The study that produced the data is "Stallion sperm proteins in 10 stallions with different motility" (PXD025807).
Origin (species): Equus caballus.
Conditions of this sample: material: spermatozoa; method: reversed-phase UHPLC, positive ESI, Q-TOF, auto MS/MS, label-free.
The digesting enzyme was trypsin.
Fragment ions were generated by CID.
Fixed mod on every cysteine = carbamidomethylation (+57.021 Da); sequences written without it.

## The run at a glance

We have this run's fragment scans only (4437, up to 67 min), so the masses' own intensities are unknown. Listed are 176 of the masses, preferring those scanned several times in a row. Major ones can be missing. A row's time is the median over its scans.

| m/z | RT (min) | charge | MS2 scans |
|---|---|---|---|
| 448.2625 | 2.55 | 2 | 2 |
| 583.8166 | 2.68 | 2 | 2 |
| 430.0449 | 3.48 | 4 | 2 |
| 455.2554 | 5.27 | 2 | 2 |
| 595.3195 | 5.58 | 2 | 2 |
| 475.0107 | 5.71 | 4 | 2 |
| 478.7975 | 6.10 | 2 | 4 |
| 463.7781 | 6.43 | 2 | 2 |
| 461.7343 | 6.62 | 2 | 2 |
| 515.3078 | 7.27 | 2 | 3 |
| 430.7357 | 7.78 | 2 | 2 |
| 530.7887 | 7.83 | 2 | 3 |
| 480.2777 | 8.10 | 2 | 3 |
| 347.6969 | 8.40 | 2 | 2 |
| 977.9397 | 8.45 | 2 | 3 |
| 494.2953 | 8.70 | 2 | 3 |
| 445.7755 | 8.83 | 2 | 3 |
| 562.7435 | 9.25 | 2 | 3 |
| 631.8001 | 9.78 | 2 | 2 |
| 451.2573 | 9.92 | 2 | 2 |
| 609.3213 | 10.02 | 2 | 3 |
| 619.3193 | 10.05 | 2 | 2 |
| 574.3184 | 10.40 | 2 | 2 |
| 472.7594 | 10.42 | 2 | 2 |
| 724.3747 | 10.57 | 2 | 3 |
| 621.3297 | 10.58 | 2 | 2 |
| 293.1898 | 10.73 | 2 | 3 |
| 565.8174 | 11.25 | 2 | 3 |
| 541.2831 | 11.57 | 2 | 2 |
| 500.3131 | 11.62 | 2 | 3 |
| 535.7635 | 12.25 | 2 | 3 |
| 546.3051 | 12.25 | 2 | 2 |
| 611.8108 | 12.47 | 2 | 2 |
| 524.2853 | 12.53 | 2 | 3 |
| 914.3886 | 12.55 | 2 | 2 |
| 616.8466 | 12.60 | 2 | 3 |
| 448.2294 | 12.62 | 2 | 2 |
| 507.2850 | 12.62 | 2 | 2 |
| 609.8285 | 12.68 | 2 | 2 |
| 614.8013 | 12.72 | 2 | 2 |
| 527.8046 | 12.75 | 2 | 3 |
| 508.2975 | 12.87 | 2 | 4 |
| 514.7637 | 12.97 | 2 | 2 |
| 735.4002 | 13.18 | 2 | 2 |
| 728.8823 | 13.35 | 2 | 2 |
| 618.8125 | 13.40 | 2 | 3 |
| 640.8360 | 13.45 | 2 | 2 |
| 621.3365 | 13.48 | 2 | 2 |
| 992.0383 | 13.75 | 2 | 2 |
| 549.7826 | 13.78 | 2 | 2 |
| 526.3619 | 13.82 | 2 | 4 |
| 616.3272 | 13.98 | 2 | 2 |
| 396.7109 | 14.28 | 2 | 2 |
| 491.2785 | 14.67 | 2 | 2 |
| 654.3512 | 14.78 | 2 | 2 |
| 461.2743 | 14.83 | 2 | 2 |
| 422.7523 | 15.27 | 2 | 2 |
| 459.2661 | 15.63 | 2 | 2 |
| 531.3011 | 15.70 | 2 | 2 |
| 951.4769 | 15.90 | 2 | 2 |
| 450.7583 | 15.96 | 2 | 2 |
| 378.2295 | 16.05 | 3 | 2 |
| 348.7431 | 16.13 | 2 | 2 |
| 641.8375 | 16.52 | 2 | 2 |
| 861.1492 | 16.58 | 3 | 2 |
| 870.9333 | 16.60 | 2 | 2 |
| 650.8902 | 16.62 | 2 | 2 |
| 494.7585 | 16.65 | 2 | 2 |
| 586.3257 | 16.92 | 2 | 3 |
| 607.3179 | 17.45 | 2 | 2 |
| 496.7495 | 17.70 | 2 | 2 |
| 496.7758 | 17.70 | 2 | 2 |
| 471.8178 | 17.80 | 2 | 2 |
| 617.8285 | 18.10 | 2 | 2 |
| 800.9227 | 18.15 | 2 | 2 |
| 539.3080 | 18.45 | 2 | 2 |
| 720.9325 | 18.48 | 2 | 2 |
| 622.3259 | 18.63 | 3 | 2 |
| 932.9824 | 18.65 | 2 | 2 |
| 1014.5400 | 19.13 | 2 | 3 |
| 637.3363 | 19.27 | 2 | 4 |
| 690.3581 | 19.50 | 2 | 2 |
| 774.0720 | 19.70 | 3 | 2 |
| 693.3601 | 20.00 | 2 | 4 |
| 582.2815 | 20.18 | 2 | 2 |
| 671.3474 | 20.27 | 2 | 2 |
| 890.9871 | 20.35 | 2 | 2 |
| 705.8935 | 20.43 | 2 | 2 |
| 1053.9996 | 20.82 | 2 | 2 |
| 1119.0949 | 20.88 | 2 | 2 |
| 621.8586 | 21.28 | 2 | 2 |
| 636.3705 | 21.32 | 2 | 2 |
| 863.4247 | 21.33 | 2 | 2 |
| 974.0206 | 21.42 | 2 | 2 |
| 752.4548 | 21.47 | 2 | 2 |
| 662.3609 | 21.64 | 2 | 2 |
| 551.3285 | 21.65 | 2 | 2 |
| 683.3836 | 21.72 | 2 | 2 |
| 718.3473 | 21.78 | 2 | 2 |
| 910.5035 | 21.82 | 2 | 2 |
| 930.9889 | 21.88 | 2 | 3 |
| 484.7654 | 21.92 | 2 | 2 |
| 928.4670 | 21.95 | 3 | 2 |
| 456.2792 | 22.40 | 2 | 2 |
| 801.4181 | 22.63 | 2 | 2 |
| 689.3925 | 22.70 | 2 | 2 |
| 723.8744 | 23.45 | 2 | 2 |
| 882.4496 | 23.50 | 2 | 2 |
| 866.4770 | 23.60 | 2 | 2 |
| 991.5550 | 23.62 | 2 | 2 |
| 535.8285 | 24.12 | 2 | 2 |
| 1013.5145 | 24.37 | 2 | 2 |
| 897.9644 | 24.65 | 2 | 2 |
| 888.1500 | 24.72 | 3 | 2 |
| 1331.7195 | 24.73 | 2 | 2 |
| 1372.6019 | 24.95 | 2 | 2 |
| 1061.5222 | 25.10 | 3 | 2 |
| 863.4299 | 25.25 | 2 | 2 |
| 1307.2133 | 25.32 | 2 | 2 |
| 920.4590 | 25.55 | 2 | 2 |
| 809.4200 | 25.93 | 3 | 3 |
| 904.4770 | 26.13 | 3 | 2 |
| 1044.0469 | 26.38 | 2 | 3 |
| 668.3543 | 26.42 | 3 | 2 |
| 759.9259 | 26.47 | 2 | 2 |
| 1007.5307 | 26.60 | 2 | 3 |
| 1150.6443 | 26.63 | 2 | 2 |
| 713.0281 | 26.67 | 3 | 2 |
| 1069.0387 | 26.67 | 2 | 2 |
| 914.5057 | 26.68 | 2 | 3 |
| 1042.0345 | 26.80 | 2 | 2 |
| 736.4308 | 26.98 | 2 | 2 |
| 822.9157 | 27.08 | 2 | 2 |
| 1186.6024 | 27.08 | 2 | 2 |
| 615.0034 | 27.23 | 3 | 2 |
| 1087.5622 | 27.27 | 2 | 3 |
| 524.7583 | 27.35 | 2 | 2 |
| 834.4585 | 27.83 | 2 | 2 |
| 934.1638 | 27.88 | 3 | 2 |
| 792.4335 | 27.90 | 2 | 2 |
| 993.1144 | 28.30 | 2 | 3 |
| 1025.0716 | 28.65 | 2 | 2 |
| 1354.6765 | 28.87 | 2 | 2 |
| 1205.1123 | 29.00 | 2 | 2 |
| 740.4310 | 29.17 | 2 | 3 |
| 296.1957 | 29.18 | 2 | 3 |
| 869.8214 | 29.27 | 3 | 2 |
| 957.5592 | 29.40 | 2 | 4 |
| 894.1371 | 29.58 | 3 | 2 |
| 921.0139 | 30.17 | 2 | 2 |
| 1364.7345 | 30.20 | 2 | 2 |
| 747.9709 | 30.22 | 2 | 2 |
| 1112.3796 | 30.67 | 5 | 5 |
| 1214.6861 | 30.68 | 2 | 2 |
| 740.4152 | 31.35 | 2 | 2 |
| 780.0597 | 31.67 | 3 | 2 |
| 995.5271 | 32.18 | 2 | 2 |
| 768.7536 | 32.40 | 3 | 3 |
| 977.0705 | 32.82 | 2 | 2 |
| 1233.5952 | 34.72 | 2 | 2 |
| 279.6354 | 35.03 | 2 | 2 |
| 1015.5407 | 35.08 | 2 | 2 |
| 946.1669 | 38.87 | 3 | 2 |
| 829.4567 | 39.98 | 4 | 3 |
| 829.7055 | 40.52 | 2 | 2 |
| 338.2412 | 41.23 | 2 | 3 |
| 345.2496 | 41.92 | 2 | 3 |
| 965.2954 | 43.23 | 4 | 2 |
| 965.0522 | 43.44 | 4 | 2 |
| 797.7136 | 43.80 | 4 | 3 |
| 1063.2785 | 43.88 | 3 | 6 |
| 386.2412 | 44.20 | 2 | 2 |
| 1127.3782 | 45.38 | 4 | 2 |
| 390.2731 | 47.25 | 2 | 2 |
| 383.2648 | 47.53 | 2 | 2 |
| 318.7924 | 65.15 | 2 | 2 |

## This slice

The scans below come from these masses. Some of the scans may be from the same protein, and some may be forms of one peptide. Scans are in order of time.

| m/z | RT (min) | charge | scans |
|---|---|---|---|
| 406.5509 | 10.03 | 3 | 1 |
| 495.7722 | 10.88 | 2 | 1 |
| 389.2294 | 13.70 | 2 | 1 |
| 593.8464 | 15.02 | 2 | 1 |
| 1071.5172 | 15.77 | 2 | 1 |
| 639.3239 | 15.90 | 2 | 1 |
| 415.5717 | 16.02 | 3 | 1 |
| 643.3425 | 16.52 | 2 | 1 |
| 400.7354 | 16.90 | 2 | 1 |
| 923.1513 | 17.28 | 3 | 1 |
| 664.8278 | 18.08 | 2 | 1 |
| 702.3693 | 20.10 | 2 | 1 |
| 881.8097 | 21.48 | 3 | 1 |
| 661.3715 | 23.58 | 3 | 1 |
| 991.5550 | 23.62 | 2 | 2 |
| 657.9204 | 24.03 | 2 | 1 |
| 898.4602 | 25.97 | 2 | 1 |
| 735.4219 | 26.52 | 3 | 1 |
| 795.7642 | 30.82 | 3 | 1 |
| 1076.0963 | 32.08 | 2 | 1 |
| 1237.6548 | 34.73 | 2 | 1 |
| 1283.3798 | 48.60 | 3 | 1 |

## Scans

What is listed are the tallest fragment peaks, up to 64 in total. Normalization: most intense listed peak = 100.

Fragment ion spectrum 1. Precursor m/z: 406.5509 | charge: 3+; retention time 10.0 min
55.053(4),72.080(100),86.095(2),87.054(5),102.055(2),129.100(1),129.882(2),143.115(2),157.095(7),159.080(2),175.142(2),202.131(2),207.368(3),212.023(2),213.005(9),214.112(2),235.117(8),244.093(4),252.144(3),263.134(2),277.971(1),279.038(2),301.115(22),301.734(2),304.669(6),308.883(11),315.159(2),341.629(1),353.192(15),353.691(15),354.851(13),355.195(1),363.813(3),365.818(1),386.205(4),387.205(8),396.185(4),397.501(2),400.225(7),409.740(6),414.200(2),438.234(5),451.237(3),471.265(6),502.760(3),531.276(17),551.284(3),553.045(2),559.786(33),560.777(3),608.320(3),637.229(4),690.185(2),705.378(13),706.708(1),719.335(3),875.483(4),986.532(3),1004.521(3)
Peptide call: VGGEGIPHAPQR (99%)
Peak assignments: imm V = 72.080 | imm L/I = 86.095 | imm E = 102.055 | a2 = 129.100 | b2 = 157.095 | internal PH = 235.117 | internal GGE = 244.093 | internal GGEG = 301.115 | y5^2 = 304.669 | y6^2 = 353.192 | y3 = 400.225 | y7^2 = 409.740 | y4 = 471.265 | y9^2 = 502.760 | y10^2 = 531.276 | y11-NH3^2 = 551.284 | y11^2 = 559.786 | y5 = 608.320 | y6 = 705.378 | y8 = 875.483 | y9 = 1004.521

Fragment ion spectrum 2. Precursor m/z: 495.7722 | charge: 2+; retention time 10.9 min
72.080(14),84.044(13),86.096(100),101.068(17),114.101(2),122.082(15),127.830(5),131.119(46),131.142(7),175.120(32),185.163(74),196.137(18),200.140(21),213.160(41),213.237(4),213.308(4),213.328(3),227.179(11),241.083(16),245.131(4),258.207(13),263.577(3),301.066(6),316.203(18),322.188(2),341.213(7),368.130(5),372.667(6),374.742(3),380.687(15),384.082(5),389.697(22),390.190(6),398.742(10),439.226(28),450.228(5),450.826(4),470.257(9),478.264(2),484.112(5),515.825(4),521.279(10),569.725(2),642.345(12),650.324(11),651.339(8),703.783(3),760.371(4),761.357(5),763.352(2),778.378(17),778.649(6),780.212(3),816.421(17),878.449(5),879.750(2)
Peptide call: IVQEQAFR (99%)
Peak assignments: imm V = 72.080 | imm E-H2O = 84.044 | imm L/I = 86.096 | y1 = 175.120 | a2 = 185.163 | b2 = 213.160 | y2 = 322.188 | b3 = 341.213 | y6-H2O^2 = 380.687 | y6^2 = 389.697 | y7^2 = 439.226 | b4 = 470.257 | y4 = 521.279 | y5 = 650.324 | b6-H2O = 651.339 | y6-H2O = 760.371 | y6-NH3 = 761.357 | y6 = 778.378 | b7 = 816.421

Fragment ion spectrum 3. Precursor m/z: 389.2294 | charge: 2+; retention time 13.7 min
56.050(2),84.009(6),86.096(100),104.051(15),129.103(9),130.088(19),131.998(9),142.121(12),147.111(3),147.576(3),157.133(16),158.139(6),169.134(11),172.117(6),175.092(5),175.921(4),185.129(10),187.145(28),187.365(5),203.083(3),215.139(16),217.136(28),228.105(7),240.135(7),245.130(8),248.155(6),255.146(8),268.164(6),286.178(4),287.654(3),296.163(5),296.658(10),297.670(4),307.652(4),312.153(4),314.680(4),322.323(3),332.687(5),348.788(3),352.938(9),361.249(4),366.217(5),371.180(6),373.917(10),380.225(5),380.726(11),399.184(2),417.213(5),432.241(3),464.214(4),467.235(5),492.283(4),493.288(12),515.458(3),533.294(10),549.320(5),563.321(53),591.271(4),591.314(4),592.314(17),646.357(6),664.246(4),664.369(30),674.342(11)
Peptide call: LTAMITK (95%)
Peak assignments: imm L/I = 86.096 | imm M = 104.051 | y1-H2O = 129.103 | y1-NH3 = 130.088 | y1 = 147.111 | a2 = 187.145 | internal AM = 203.083 | b2 = 215.139 | internal MI-CO = 217.136 | internal MI = 245.130 | b3-H2O = 268.164 | b3 = 286.178 | y6^2 = 332.687 | y3 = 361.249 | parent-H2O^2 = 380.225 | b4 = 417.213 | y4 = 492.283 | y5 = 563.321 | y6-H2O = 646.357 | y6 = 664.369

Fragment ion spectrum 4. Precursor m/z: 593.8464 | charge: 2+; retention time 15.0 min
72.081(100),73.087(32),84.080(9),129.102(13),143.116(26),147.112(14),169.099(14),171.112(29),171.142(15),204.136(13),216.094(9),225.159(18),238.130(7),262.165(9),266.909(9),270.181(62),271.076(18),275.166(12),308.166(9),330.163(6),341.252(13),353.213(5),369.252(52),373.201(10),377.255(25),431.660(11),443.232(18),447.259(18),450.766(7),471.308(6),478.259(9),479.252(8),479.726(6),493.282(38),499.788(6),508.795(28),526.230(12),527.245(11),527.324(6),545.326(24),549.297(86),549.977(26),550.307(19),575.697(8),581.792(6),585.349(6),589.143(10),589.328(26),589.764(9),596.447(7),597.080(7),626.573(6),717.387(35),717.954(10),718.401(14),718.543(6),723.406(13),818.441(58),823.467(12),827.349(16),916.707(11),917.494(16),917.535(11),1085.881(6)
Peptide call: VAVVTGANTGIGK (99%)
Peak assignments: imm V = 72.081 | imm K-NH3 = 84.080 | y1-H2O = 129.102 | a2 = 143.116 | y1 = 147.112 | b2 = 171.112 | y2 = 204.136 | b3 = 270.181 | a4 = 341.252 | b4 = 369.252 | y11-H2O^2 = 499.788 | y11^2 = 508.795 | b6 = 527.324 | y6 = 589.328 | y8 = 717.387 | y9 = 818.441 | y10 = 917.494

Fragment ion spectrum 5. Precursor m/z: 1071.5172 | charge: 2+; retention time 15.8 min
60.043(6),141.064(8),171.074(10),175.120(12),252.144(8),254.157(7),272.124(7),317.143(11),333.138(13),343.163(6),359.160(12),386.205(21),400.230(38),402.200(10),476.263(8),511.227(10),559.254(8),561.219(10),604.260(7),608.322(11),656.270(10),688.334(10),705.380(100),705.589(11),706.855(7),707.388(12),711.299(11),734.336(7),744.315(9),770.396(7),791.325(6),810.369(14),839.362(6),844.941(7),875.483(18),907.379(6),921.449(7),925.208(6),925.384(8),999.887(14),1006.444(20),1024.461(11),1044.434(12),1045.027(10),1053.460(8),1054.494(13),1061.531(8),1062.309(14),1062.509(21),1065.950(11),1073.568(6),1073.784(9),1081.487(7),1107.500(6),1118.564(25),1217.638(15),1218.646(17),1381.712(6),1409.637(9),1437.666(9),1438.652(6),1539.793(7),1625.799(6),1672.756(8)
Compared with scan 1, this peptide measures about 924.39 Da heavier. Recurring here: scan 1's y3, y5, y6 and y8. Shifted by that mass: that scan's b2 to 1081.487 (b12 here).
Peptide call: DVSGASSSAYVGGEGIPHAPQR (99%)
Peak assignments: y1 = 175.120 | internal ASSS = 333.138 | internal VGGE = 343.163 | b4 = 359.160 | y3 = 400.230 | b7 = 604.260 | y5 = 608.322 | y6 = 705.380 | b9-H2O = 744.315 | y8 = 875.483 | b10-H2O = 907.379 | b10 = 925.384 | b11-H2O = 1006.444 | b11 = 1024.461 | y10 = 1061.531 | parent-H2O^2 = 1062.509 | b12 = 1081.487 | y11 = 1118.564 | y12 = 1217.638 | y12 isotope = 1218.646 | b16 = 1437.666 | y16 = 1625.799

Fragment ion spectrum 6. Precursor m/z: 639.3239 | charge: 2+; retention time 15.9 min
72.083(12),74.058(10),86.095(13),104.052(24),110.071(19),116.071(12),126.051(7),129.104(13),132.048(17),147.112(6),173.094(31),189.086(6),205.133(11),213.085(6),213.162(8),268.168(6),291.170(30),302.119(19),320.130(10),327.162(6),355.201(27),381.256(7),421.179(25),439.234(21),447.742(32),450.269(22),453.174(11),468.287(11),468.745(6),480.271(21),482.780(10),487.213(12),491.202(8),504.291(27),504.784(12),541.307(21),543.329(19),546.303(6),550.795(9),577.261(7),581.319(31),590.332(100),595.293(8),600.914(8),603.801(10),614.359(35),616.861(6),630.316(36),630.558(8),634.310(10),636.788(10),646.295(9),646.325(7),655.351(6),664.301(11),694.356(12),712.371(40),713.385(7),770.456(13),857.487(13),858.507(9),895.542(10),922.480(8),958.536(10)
Peptide call: TSMTSGVAPTLGR (90%)
Peak assignments: imm V = 72.083 | imm L/I = 86.095 | imm M = 104.052 | b2 = 189.086 | internal VAP = 268.168 | b3-H2O = 302.119 | b3 = 320.130 | b4 = 421.179 | y5 = 543.329 | y6 = 614.359 | parent-H2O^2 = 630.316 | b7-H2O = 646.295 | b7 = 664.301 | y8 = 770.456 | y9 = 857.487 | y10 = 958.536

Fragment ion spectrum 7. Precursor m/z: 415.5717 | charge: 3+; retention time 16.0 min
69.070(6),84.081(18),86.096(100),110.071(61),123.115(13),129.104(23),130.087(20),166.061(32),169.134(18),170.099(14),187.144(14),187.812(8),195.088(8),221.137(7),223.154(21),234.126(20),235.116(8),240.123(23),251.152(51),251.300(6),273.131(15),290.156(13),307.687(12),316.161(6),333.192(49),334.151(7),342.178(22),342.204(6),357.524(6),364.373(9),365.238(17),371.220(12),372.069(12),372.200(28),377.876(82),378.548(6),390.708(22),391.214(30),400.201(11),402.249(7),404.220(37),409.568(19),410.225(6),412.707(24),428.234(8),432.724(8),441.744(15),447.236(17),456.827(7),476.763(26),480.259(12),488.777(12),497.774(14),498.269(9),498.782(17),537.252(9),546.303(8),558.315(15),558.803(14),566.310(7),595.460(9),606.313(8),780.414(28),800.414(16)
Peptide call: IHLTPHVNWK (99%)
Peak assignments: imm K-NH3 = 84.081 | imm L/I = 86.096 | imm H = 110.071 | y1-H2O = 129.104 | y1-NH3 = 130.087 | a2 = 223.154 | b2 = 251.152 | y2-NH3 = 316.161 | y2 = 333.192 | y5^2 = 342.178 | y9^3 = 377.876 | y6^2 = 390.708 | parent-H2O^3 = 409.568 | y7-NH3^2 = 432.724 | y3 = 447.236 | y8-H2O^2 = 488.777 | y8^2 = 497.774 | internal HVNW = 537.252 | y4 = 546.303 | y9^2 = 566.310 | y6 = 780.414

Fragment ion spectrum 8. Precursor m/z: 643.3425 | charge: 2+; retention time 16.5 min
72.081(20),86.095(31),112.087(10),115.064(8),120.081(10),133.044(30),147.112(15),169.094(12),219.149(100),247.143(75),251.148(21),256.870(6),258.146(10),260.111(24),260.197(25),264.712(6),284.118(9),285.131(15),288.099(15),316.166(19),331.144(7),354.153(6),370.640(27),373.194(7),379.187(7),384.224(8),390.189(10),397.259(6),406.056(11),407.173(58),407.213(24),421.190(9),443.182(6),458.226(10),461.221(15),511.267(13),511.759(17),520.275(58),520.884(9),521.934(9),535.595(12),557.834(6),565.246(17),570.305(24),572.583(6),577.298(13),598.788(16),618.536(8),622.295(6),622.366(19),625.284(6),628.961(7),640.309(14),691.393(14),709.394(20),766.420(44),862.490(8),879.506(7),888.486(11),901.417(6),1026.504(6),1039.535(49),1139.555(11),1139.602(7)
Peptide call: FVCLGSPQHLK (99%)
Peak assignments: imm V = 72.081 | imm L/I = 86.095 | imm F = 120.081 | imm C(cam) = 133.044 | y1 = 147.112 | a2 = 219.149 | b2 = 247.143 | internal HL = 251.148 | internal LGS = 258.146 | y2 = 260.197 | internal CLG = 331.144 | a3 = 379.187 | y3 = 397.259 | b3 = 407.173 | y9-H2O^2 = 511.267 | y9-NH3^2 = 511.759 | y9^2 = 520.275 | y5 = 622.366 | y6-H2O = 691.393 | y6 = 709.394 | y7 = 766.420 | y8-NH3 = 862.490 | y8 = 879.506 | y9 = 1039.535 | b10 = 1139.555

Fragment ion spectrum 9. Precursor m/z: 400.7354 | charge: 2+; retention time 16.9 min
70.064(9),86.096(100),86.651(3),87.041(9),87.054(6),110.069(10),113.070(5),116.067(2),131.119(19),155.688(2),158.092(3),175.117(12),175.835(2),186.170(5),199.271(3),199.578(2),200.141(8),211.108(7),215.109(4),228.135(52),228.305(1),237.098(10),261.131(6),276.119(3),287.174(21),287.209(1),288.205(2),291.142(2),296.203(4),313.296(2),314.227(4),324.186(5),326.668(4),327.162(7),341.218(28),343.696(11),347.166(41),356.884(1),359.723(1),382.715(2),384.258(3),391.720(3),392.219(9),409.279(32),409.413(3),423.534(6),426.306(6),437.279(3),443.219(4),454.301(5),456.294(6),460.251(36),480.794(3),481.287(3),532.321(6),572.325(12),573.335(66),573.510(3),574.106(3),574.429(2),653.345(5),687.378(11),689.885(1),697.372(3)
Peptide call: LNLIGDR (95%)
Peak assignments: imm L/I = 86.096 | y1-NH3 = 158.092 | y1 = 175.117 | a2 = 200.141 | b2-NH3 = 211.108 | b2 = 228.135 | y5^2 = 287.174 | b3 = 341.218 | y3 = 347.166 | parent-NH3^2 = 392.219 | a4 = 426.306 | b4-NH3 = 437.279 | b4 = 454.301 | y4 = 460.251 | y5 = 573.335 | y6 = 687.378

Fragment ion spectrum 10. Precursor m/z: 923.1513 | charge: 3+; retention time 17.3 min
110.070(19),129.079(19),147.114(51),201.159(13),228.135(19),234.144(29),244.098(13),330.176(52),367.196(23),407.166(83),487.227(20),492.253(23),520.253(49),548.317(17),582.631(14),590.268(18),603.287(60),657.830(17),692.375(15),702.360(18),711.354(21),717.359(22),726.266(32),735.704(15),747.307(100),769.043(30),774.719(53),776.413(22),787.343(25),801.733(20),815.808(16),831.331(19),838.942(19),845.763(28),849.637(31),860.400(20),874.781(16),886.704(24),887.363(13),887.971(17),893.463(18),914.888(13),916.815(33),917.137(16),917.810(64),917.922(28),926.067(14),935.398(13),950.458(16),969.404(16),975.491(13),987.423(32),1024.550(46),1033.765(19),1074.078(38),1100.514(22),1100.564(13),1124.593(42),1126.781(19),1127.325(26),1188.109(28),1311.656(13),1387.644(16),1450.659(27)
Peptide call: [-17.0265]-QGTHITVVSHSRPVGHCLEAATVLSK (90%)
Peak assignments: imm H = 110.070 | y1 = 147.114 | y2 = 234.144 | b4 = 407.166 | b5 = 520.253 | b6-H2O = 603.287 | b7-H2O = 702.360 | b16^2 = 838.942 | parent-H2O^3 = 917.137 | b18^2 = 975.491 | y19^2 = 1024.550 | y20^2 = 1074.078 | y21^2 = 1124.593

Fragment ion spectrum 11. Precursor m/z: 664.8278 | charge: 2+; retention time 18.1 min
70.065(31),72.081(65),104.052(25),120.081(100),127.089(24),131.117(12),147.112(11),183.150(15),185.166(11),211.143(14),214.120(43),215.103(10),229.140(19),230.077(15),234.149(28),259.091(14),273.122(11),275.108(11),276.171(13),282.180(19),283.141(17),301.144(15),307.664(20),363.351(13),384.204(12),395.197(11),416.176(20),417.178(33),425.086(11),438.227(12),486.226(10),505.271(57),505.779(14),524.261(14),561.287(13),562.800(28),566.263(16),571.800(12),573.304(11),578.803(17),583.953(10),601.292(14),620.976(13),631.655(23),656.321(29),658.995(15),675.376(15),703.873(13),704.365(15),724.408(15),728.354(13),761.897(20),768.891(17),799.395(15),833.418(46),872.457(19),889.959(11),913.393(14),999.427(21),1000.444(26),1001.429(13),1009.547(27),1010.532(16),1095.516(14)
Peptide call: GDFPIALEHDSK (99%)
Peak assignments: imm P = 70.065 | imm F = 120.081 | y1 = 147.112 | y2 = 234.149 | internal PIA = 282.180 | b4 = 417.178 | y4 = 486.226 | y9^2 = 505.271 | a6 = 573.304 | y10^2 = 578.803 | b6 = 601.292 | parent-NH3^2 = 656.321 | y6 = 728.354 | y7 = 799.395 | y9 = 1009.547 | b10 = 1095.516

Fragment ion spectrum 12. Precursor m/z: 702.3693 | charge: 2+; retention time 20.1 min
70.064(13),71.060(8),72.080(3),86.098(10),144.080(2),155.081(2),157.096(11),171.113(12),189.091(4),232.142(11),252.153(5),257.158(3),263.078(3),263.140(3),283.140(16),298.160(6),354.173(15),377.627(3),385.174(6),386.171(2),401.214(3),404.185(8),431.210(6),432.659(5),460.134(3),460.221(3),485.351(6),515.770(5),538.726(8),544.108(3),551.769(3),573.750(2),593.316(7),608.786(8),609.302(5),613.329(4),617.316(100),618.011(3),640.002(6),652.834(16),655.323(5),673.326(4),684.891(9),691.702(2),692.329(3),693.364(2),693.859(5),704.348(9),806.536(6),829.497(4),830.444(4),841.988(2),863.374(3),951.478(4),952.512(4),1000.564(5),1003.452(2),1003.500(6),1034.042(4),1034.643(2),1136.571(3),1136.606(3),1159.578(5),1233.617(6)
Peptide call: VAPGQFLSTVGN[+0.9840]GR (55%) or other (45%)
Peak assignments: imm P = 70.064 | imm V = 72.080 | imm L/I = 86.098 | internal PG = 155.081 | internal VG = 157.096 | b2 = 171.113 | y2 = 232.142 | internal PGQ = 283.140 | y4 = 404.185 | y12^2 = 617.316 | y13^2 = 652.834 | y7-H2O = 673.326 | parent-H2O^2 = 693.364 | parent-NH3^2 = 693.859 | y9 = 951.478 | b10 = 1000.564 | y11 = 1136.571 | y12 = 1233.617

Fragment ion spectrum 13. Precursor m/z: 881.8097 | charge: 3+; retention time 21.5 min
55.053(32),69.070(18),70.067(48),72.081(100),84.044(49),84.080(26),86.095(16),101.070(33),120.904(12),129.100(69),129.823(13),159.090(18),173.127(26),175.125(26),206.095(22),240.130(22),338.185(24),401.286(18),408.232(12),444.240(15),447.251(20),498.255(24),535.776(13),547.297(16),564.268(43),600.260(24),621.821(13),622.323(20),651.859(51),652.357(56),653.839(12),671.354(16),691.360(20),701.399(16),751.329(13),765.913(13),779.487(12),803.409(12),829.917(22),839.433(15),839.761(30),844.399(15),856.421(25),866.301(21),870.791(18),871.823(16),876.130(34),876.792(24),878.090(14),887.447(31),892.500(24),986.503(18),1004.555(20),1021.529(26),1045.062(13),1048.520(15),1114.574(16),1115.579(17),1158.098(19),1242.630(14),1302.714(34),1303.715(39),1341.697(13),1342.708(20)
Peptide call: KISDINSEVQQVPLAESLKPEYR (99%)
Peak assignments: imm P = 70.067 | imm V = 72.081 | imm E-H2O = 84.044 | imm K-NH3 = 84.080 | imm L/I = 86.095 | imm Q = 101.070 | y2 = 338.185 | b4 = 444.240 | internal PLAES = 498.255 | y4 = 564.268 | b11^2 = 621.821 | y11^2 = 651.859 | y11^2 isotope = 652.357 | b12^2 = 671.354 | y12^2 = 701.399 | parent-NH3^3 = 876.130 | b8 = 887.447 | y7 = 892.500 | b9 = 986.503 | y8 = 1021.529 | b10 = 1114.574 | b10 isotope = 1115.579 | y20^2 = 1158.098 | b11 = 1242.630 | y11 = 1302.714 | y11 isotope = 1303.715 | b12 = 1341.697 | b12 isotope = 1342.708

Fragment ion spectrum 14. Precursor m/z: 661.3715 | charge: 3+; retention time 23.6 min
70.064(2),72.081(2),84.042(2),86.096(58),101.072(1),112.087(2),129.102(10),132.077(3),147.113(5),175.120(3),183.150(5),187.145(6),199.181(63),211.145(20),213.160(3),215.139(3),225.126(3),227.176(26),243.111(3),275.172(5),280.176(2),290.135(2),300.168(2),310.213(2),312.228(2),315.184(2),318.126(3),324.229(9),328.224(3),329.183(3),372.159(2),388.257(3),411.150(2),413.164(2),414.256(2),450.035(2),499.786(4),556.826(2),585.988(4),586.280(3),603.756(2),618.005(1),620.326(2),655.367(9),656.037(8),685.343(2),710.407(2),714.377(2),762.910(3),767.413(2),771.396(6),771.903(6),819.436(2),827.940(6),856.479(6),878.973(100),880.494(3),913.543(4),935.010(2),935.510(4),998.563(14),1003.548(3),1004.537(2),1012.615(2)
Peptide call: LITINQEWKPIEELQK (99%)
Peak assignments: imm P = 70.064 | imm L/I = 86.096 | imm Q = 101.072 | y1-H2O = 129.102 | y1 = 147.113 | internal PI-CO = 183.150 | internal IT-CO = 187.145 | a2 = 199.181 | internal PI = 211.145 | internal IT = 215.139 | b2 = 227.176 | internal NQ = 243.111 | y2 = 275.172 | b3-H2O = 310.213 | internal WK = 315.184 | b3 = 328.224 | internal TIN = 329.183 | y3 = 388.257 | parent-H2O^3 = 655.367 | y11^2 = 714.377 | y12^2 = 771.396 | y12^2 isotope = 771.903 | y13-NH3^2 = 819.436 | y13^2 = 827.940 | y7 = 856.479 | y15^2 = 935.010 | y15^2 isotope = 935.510

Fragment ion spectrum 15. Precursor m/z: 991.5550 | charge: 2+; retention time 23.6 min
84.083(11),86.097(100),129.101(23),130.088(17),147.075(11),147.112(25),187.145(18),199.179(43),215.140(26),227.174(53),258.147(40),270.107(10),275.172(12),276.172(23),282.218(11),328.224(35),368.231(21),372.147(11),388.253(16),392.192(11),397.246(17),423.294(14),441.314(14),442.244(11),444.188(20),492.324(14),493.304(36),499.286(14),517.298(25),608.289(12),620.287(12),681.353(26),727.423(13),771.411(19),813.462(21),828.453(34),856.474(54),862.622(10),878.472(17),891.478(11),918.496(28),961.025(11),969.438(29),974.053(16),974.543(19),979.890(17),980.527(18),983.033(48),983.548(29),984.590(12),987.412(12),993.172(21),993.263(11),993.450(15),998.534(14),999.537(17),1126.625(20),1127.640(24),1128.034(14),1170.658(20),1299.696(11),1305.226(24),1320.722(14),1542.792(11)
Same neutral mass as scan 14, at another charge and at about the same time. The peaks in common include scan 14's b2, b3, y1, y2, y3, y7 and y12^2.
Peptide call: LITINQEWKPIEELQK (99%)
Peak assignments: imm L/I = 86.097 | y1-H2O = 129.101 | y1-NH3 = 130.088 | y1 = 147.112 | internal IT-CO = 187.145 | a2 = 199.179 | internal IT = 215.140 | b2 = 227.174 | y2-NH3 = 258.147 | y2 = 275.172 | b3 = 328.224 | y3 = 388.253 | b4-H2O = 423.294 | b4 = 441.314 | internal QEW = 444.188 | y4-H2O = 499.286 | y4 = 517.298 | y12^2 = 771.411 | y7 = 856.474 | y14^2 = 878.472 | b15^2 = 918.496 | b8-H2O = 980.527 | parent-NH3^2 = 983.033 | y8 = 984.590 | b8 = 998.534 | b8 isotope = 999.537 | b9 = 1126.625 | y9 = 1170.658 | y10 = 1299.696

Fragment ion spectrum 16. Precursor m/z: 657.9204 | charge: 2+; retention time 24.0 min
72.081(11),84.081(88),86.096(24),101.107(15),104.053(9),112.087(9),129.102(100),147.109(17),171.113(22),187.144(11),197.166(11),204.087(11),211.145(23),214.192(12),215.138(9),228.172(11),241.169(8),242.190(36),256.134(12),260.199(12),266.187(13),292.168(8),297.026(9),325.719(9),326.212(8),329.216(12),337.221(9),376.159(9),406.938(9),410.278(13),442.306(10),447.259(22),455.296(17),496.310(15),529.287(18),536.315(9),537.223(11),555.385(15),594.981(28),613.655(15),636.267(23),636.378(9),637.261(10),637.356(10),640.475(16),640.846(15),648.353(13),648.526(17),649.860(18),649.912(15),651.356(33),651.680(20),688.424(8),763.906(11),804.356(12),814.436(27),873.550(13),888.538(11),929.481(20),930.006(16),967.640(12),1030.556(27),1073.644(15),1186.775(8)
Peptide call: KLSIIISLVGGSK (99%)
Peak assignments: imm V = 72.081 | imm K-NH3 = 84.081 | imm L/I = 86.096 | a1 = 101.107 | y1-H2O = 129.102 | a2 = 214.192 | b2 = 242.190 | b3 = 329.216 | b4 = 442.306 | y5 = 447.259 | b5 = 555.385 | y9 = 873.550 | b9 = 967.640 | y11 = 1073.644

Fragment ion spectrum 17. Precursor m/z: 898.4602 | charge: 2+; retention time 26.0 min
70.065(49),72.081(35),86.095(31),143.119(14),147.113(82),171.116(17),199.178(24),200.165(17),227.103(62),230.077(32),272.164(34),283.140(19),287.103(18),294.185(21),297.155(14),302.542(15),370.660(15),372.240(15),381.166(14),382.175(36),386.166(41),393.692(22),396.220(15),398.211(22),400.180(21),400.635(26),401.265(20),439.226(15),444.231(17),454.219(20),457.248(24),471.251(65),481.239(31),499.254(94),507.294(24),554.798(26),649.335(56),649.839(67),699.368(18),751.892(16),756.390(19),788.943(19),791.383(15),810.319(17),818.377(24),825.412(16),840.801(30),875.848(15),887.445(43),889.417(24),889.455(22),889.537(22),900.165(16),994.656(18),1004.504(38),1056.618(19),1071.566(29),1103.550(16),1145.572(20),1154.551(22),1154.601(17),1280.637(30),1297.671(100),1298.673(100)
Peptide call: GLDGGVPEAIGHWNVFK (99%)
Peak assignments: imm P = 70.065 | imm V = 72.081 | imm L/I = 86.095 | a2 = 143.119 | y1 = 147.113 | internal DGG = 230.077 | y2 = 294.185 | internal GHW = 381.166 | b5-H2O = 382.175 | b5 = 400.180 | b6-H2O = 481.239 | b6 = 499.254 | y4 = 507.294 | y11^2 = 649.335 | y11^2 isotope = 649.839 | b16^2 = 825.412 | y7 = 887.445 | parent-H2O^2 = 889.455 | y9 = 1071.566 | b12 = 1103.550 | y11-NH3 = 1280.637 | y11 = 1297.671 | y11 isotope = 1298.673

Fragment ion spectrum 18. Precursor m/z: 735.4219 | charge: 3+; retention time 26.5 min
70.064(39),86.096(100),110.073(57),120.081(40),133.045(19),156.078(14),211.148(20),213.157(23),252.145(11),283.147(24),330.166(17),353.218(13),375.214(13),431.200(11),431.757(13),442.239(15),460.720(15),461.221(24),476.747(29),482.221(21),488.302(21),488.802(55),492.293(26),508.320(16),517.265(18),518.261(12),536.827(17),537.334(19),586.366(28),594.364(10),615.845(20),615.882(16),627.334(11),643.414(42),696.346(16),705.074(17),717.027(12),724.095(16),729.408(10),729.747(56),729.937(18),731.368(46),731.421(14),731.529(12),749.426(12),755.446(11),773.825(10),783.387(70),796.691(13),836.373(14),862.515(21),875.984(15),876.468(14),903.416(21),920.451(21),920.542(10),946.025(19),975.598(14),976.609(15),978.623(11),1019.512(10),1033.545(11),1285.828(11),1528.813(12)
Peptide call: SPLRPPTILPVLHSTLFCR (99%)
Peak assignments: imm P = 70.064 | imm L/I = 86.096 | imm H = 110.073 | imm F = 120.081 | internal VL = 213.157 | b7^2 = 375.214 | b8^2 = 431.757 | y7^2 = 460.720 | y3 = 482.221 | b9^2 = 488.302 | y8^2 = 517.265 | b10^2 = 536.827 | b11^2 = 586.366 | y5 = 696.346 | parent-H2O^3 = 729.408 | parent-NH3^3 = 729.747 | b7-H2O = 731.421 | b7 = 749.426 | y6 = 783.387 | b8 = 862.515 | y15^2 = 875.984 | y7-NH3 = 903.416 | y7 = 920.451 | b9 = 975.598 | b9 isotope = 976.609 | y8 = 1033.545

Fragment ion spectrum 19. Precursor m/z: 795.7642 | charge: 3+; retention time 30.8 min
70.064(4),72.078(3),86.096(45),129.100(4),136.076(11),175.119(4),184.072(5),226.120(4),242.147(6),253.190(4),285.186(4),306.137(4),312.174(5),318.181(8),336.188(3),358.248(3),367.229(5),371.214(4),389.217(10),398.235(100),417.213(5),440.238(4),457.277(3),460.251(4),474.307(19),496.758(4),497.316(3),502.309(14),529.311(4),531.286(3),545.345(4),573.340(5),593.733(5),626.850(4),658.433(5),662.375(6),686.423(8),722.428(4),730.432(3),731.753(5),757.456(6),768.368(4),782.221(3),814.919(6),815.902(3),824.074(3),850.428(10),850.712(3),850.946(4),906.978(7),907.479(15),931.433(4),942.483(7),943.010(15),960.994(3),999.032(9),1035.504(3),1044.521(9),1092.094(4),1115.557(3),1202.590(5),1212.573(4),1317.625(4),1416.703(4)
Peptide call: FGLALAIAGGVVNSALYNVDAGHR (99%)
Peak assignments: imm V = 72.078 | imm L/I = 86.096 | imm Y = 136.076 | y1 = 175.119 | internal GLA = 242.147 | y2 = 312.174 | b3 = 318.181 | b4-H2O = 371.214 | b4 = 389.217 | y4 = 440.238 | a5 = 474.307 | b5 = 502.309 | a6 = 545.345 | b6 = 573.340 | b7 = 686.423 | b8 = 757.456 | y7 = 768.368 | y16^2 = 814.919 | y17^2 = 850.428 | y18^2 = 906.978 | y8 = 931.433 | y19^2 = 942.483 | y20^2 = 999.032 | y9 = 1044.521 | y10 = 1115.557 | y11 = 1202.590

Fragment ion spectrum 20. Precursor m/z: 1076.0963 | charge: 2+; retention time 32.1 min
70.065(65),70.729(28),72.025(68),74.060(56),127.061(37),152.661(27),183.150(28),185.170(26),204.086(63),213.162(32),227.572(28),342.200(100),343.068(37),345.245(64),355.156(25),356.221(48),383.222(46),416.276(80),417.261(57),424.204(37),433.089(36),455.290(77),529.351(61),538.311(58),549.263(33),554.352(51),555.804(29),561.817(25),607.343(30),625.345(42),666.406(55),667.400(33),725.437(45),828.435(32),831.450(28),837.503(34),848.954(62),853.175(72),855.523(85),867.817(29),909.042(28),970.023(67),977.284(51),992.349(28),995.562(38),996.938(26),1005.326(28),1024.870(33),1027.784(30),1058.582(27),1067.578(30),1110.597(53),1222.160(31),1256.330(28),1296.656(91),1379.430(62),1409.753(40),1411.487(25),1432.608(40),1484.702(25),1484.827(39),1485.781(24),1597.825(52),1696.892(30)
Peptide call: VLELVSTIWDSELHIAGLR (99%)
Peak assignments: imm T = 74.060 | b2 = 213.162 | b3 = 342.200 | internal LEL = 356.221 | b4 = 455.290 | y5 = 529.351 | b5 = 554.352 | y10^2 = 555.804 | y6 = 666.406 | b8-H2O = 837.503 | y15^2 = 848.954 | b8 = 855.523 | y17^2 = 970.023 | y9 = 995.562 | parent-NH3^2 = 1067.578 | y10 = 1110.597 | y11 = 1296.656 | y12 = 1409.753 | b13 = 1485.781 | y14 = 1597.825 | y15 = 1696.892

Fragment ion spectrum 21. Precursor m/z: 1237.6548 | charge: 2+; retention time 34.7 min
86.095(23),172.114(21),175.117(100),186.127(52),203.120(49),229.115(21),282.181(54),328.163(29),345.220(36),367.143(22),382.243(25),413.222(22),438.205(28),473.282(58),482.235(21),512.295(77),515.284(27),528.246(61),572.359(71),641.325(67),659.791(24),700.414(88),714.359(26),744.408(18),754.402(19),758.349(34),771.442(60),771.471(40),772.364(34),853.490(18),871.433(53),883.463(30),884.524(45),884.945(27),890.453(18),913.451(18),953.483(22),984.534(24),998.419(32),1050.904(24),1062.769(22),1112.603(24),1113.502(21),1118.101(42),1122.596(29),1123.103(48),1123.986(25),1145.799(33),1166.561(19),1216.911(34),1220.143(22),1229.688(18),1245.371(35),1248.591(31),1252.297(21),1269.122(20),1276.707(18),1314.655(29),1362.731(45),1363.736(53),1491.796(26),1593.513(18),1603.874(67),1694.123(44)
Peptide call: VMPALMDILQSDYILAQVQAVR (90%)
Peak assignments: imm L/I = 86.095 | y1 = 175.117 | a2 = 203.120 | internal DI = 229.115 | internal PAL = 282.181 | b3 = 328.163 | y3 = 345.220 | internal MPAL = 413.222 | y4 = 473.282 | b5 = 512.295 | internal PALMD = 528.246 | y5 = 572.359 | y6 = 700.414 | b7 = 758.349 | y7 = 771.442 | b8 = 871.433 | y8 = 884.524 | b9 = 984.534 | b10 = 1112.603 | y20^2 = 1122.596 | y20^2 isotope = 1123.103 | b12 = 1314.655 | y12 = 1362.731 | y12 isotope = 1363.736 | y14 = 1603.874

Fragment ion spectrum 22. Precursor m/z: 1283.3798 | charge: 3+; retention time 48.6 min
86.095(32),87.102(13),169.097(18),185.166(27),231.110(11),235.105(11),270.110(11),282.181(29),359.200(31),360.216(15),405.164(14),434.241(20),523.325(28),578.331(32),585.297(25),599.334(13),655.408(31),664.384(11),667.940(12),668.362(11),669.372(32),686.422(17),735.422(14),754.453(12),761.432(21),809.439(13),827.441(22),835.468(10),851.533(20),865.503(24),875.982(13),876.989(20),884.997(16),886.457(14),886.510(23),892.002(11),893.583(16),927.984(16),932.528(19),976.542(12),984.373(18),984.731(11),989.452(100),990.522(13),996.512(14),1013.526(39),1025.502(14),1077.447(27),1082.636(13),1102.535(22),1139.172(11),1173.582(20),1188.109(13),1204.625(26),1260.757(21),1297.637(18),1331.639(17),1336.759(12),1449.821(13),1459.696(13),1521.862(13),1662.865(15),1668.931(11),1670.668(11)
Peptide call: VILGTDDLWPLLLAFTIIPAILQSAALPFCPESPR (90%)
Peak assignments: imm L/I = 86.095 | a2 = 185.166 | internal IPA = 282.181 | y3 = 359.200 | internal PAILQ = 523.325 | y5 = 585.297 | b6 = 599.334 | b8-H2O = 809.439 | b8 = 827.441 | y8 = 989.452 | b9 = 1013.526 | y9 = 1102.535 | y10 = 1173.582 | y12 = 1331.639 | b12 = 1336.759 | b13 = 1449.821 | y13 = 1459.696

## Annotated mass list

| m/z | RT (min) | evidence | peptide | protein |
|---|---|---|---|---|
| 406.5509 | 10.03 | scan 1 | VGGEGIPHAPQR | GARIN3 |
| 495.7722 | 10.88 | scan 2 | IVQEQAFR | IQ domain-containing protein N (A0A9L0S995) |
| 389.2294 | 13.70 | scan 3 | LTAMITK | IQ domain-containing protein N (A0A9L0S995) |
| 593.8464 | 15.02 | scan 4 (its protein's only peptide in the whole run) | VAVVTGANTGIGK | RDH11 (rests on one peptide) |
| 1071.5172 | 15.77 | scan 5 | DVSGASSSAYVGGEGIPHAPQR | GARIN3 |
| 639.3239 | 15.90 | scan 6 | TSMTSGVAPTLGR | IQ domain-containing protein N (A0A9L0S995) |
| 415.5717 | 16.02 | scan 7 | IHLTPHVNWK | EFCAB6 |
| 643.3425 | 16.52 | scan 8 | FVCLGSPQHLK | ABCA14 |
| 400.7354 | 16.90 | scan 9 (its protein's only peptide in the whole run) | LNLIGDR | Disintegrin and metalloproteinase domain-containing protein 20-like (A0A9L0TH45) (rests on one peptide) |
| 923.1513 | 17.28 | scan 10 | [-17.0265]-QGTHITVVSHSRPVGHCLEAATVLSK | PDHB |
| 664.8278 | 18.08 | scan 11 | GDFPIALEHDSK | PACRG |
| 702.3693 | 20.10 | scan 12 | VAPGQFLSTVGN[+0.9840]GR (uncertain) | IQ domain-containing protein N (A0A9L0S995), if the peptide is right |
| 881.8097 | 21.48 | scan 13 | KISDINSEVQQVPLAESLKPEYR | SPESP1 |
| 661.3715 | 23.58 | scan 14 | LITINQEWKPIEELQK | Chromosome 1 C15orf48 homolog (A0A9R1SP88) |
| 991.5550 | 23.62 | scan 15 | LITINQEWKPIEELQK | Chromosome 1 C15orf48 homolog (A0A9R1SP88) |
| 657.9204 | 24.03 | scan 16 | KLSIIISLVGGSK | ABCA14 |
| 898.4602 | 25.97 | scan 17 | GLDGGVPEAIGHWNVFK | CFAP77 |
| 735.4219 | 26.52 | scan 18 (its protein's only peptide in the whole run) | SPLRPPTILPVLHSTLFCR | TEKT5 (rests on one peptide) |
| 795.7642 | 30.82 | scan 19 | FGLALAIAGGVVNSALYNVDAGHR | PHB1 |
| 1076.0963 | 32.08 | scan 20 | VLELVSTIWDSELHIAGLR | ARMC12 |
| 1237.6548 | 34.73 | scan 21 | VMPALMDILQSDYILAQVQAVR | ARMC12 |
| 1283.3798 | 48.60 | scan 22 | VILGTDDLWPLLLAFTIIPAILQSAALPFCPESPR | SLC2A3 |

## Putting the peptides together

- Scans 1 and 5: 2 peptides of Golgi associated RAB2B interactor family member 3 (GARIN3, A0A9L0SY79). These scans cover residues 277-298 of its 641 residues.
- Scans 2, 3 and 6: 3 peptides of IQ domain-containing protein N (A0A9L0S995). These scans cover residues 637-643, 2087-2099 and 3066-3073 of its 3469 residues. Scan 12 may belong here too.
- Scans 8 and 16: 2 peptides of ATP binding cassette subfamily A member 14 (ABCA14, F6UX18). These scans cover residues 626-638 and 1529-1539 of its 1638 residues.
- Scans 20 and 21: 2 peptides of Armadillo repeat containing 12 (ARMC12, F6ZT76). These scans cover residues 154-172 and 190-211 of its 339 residues.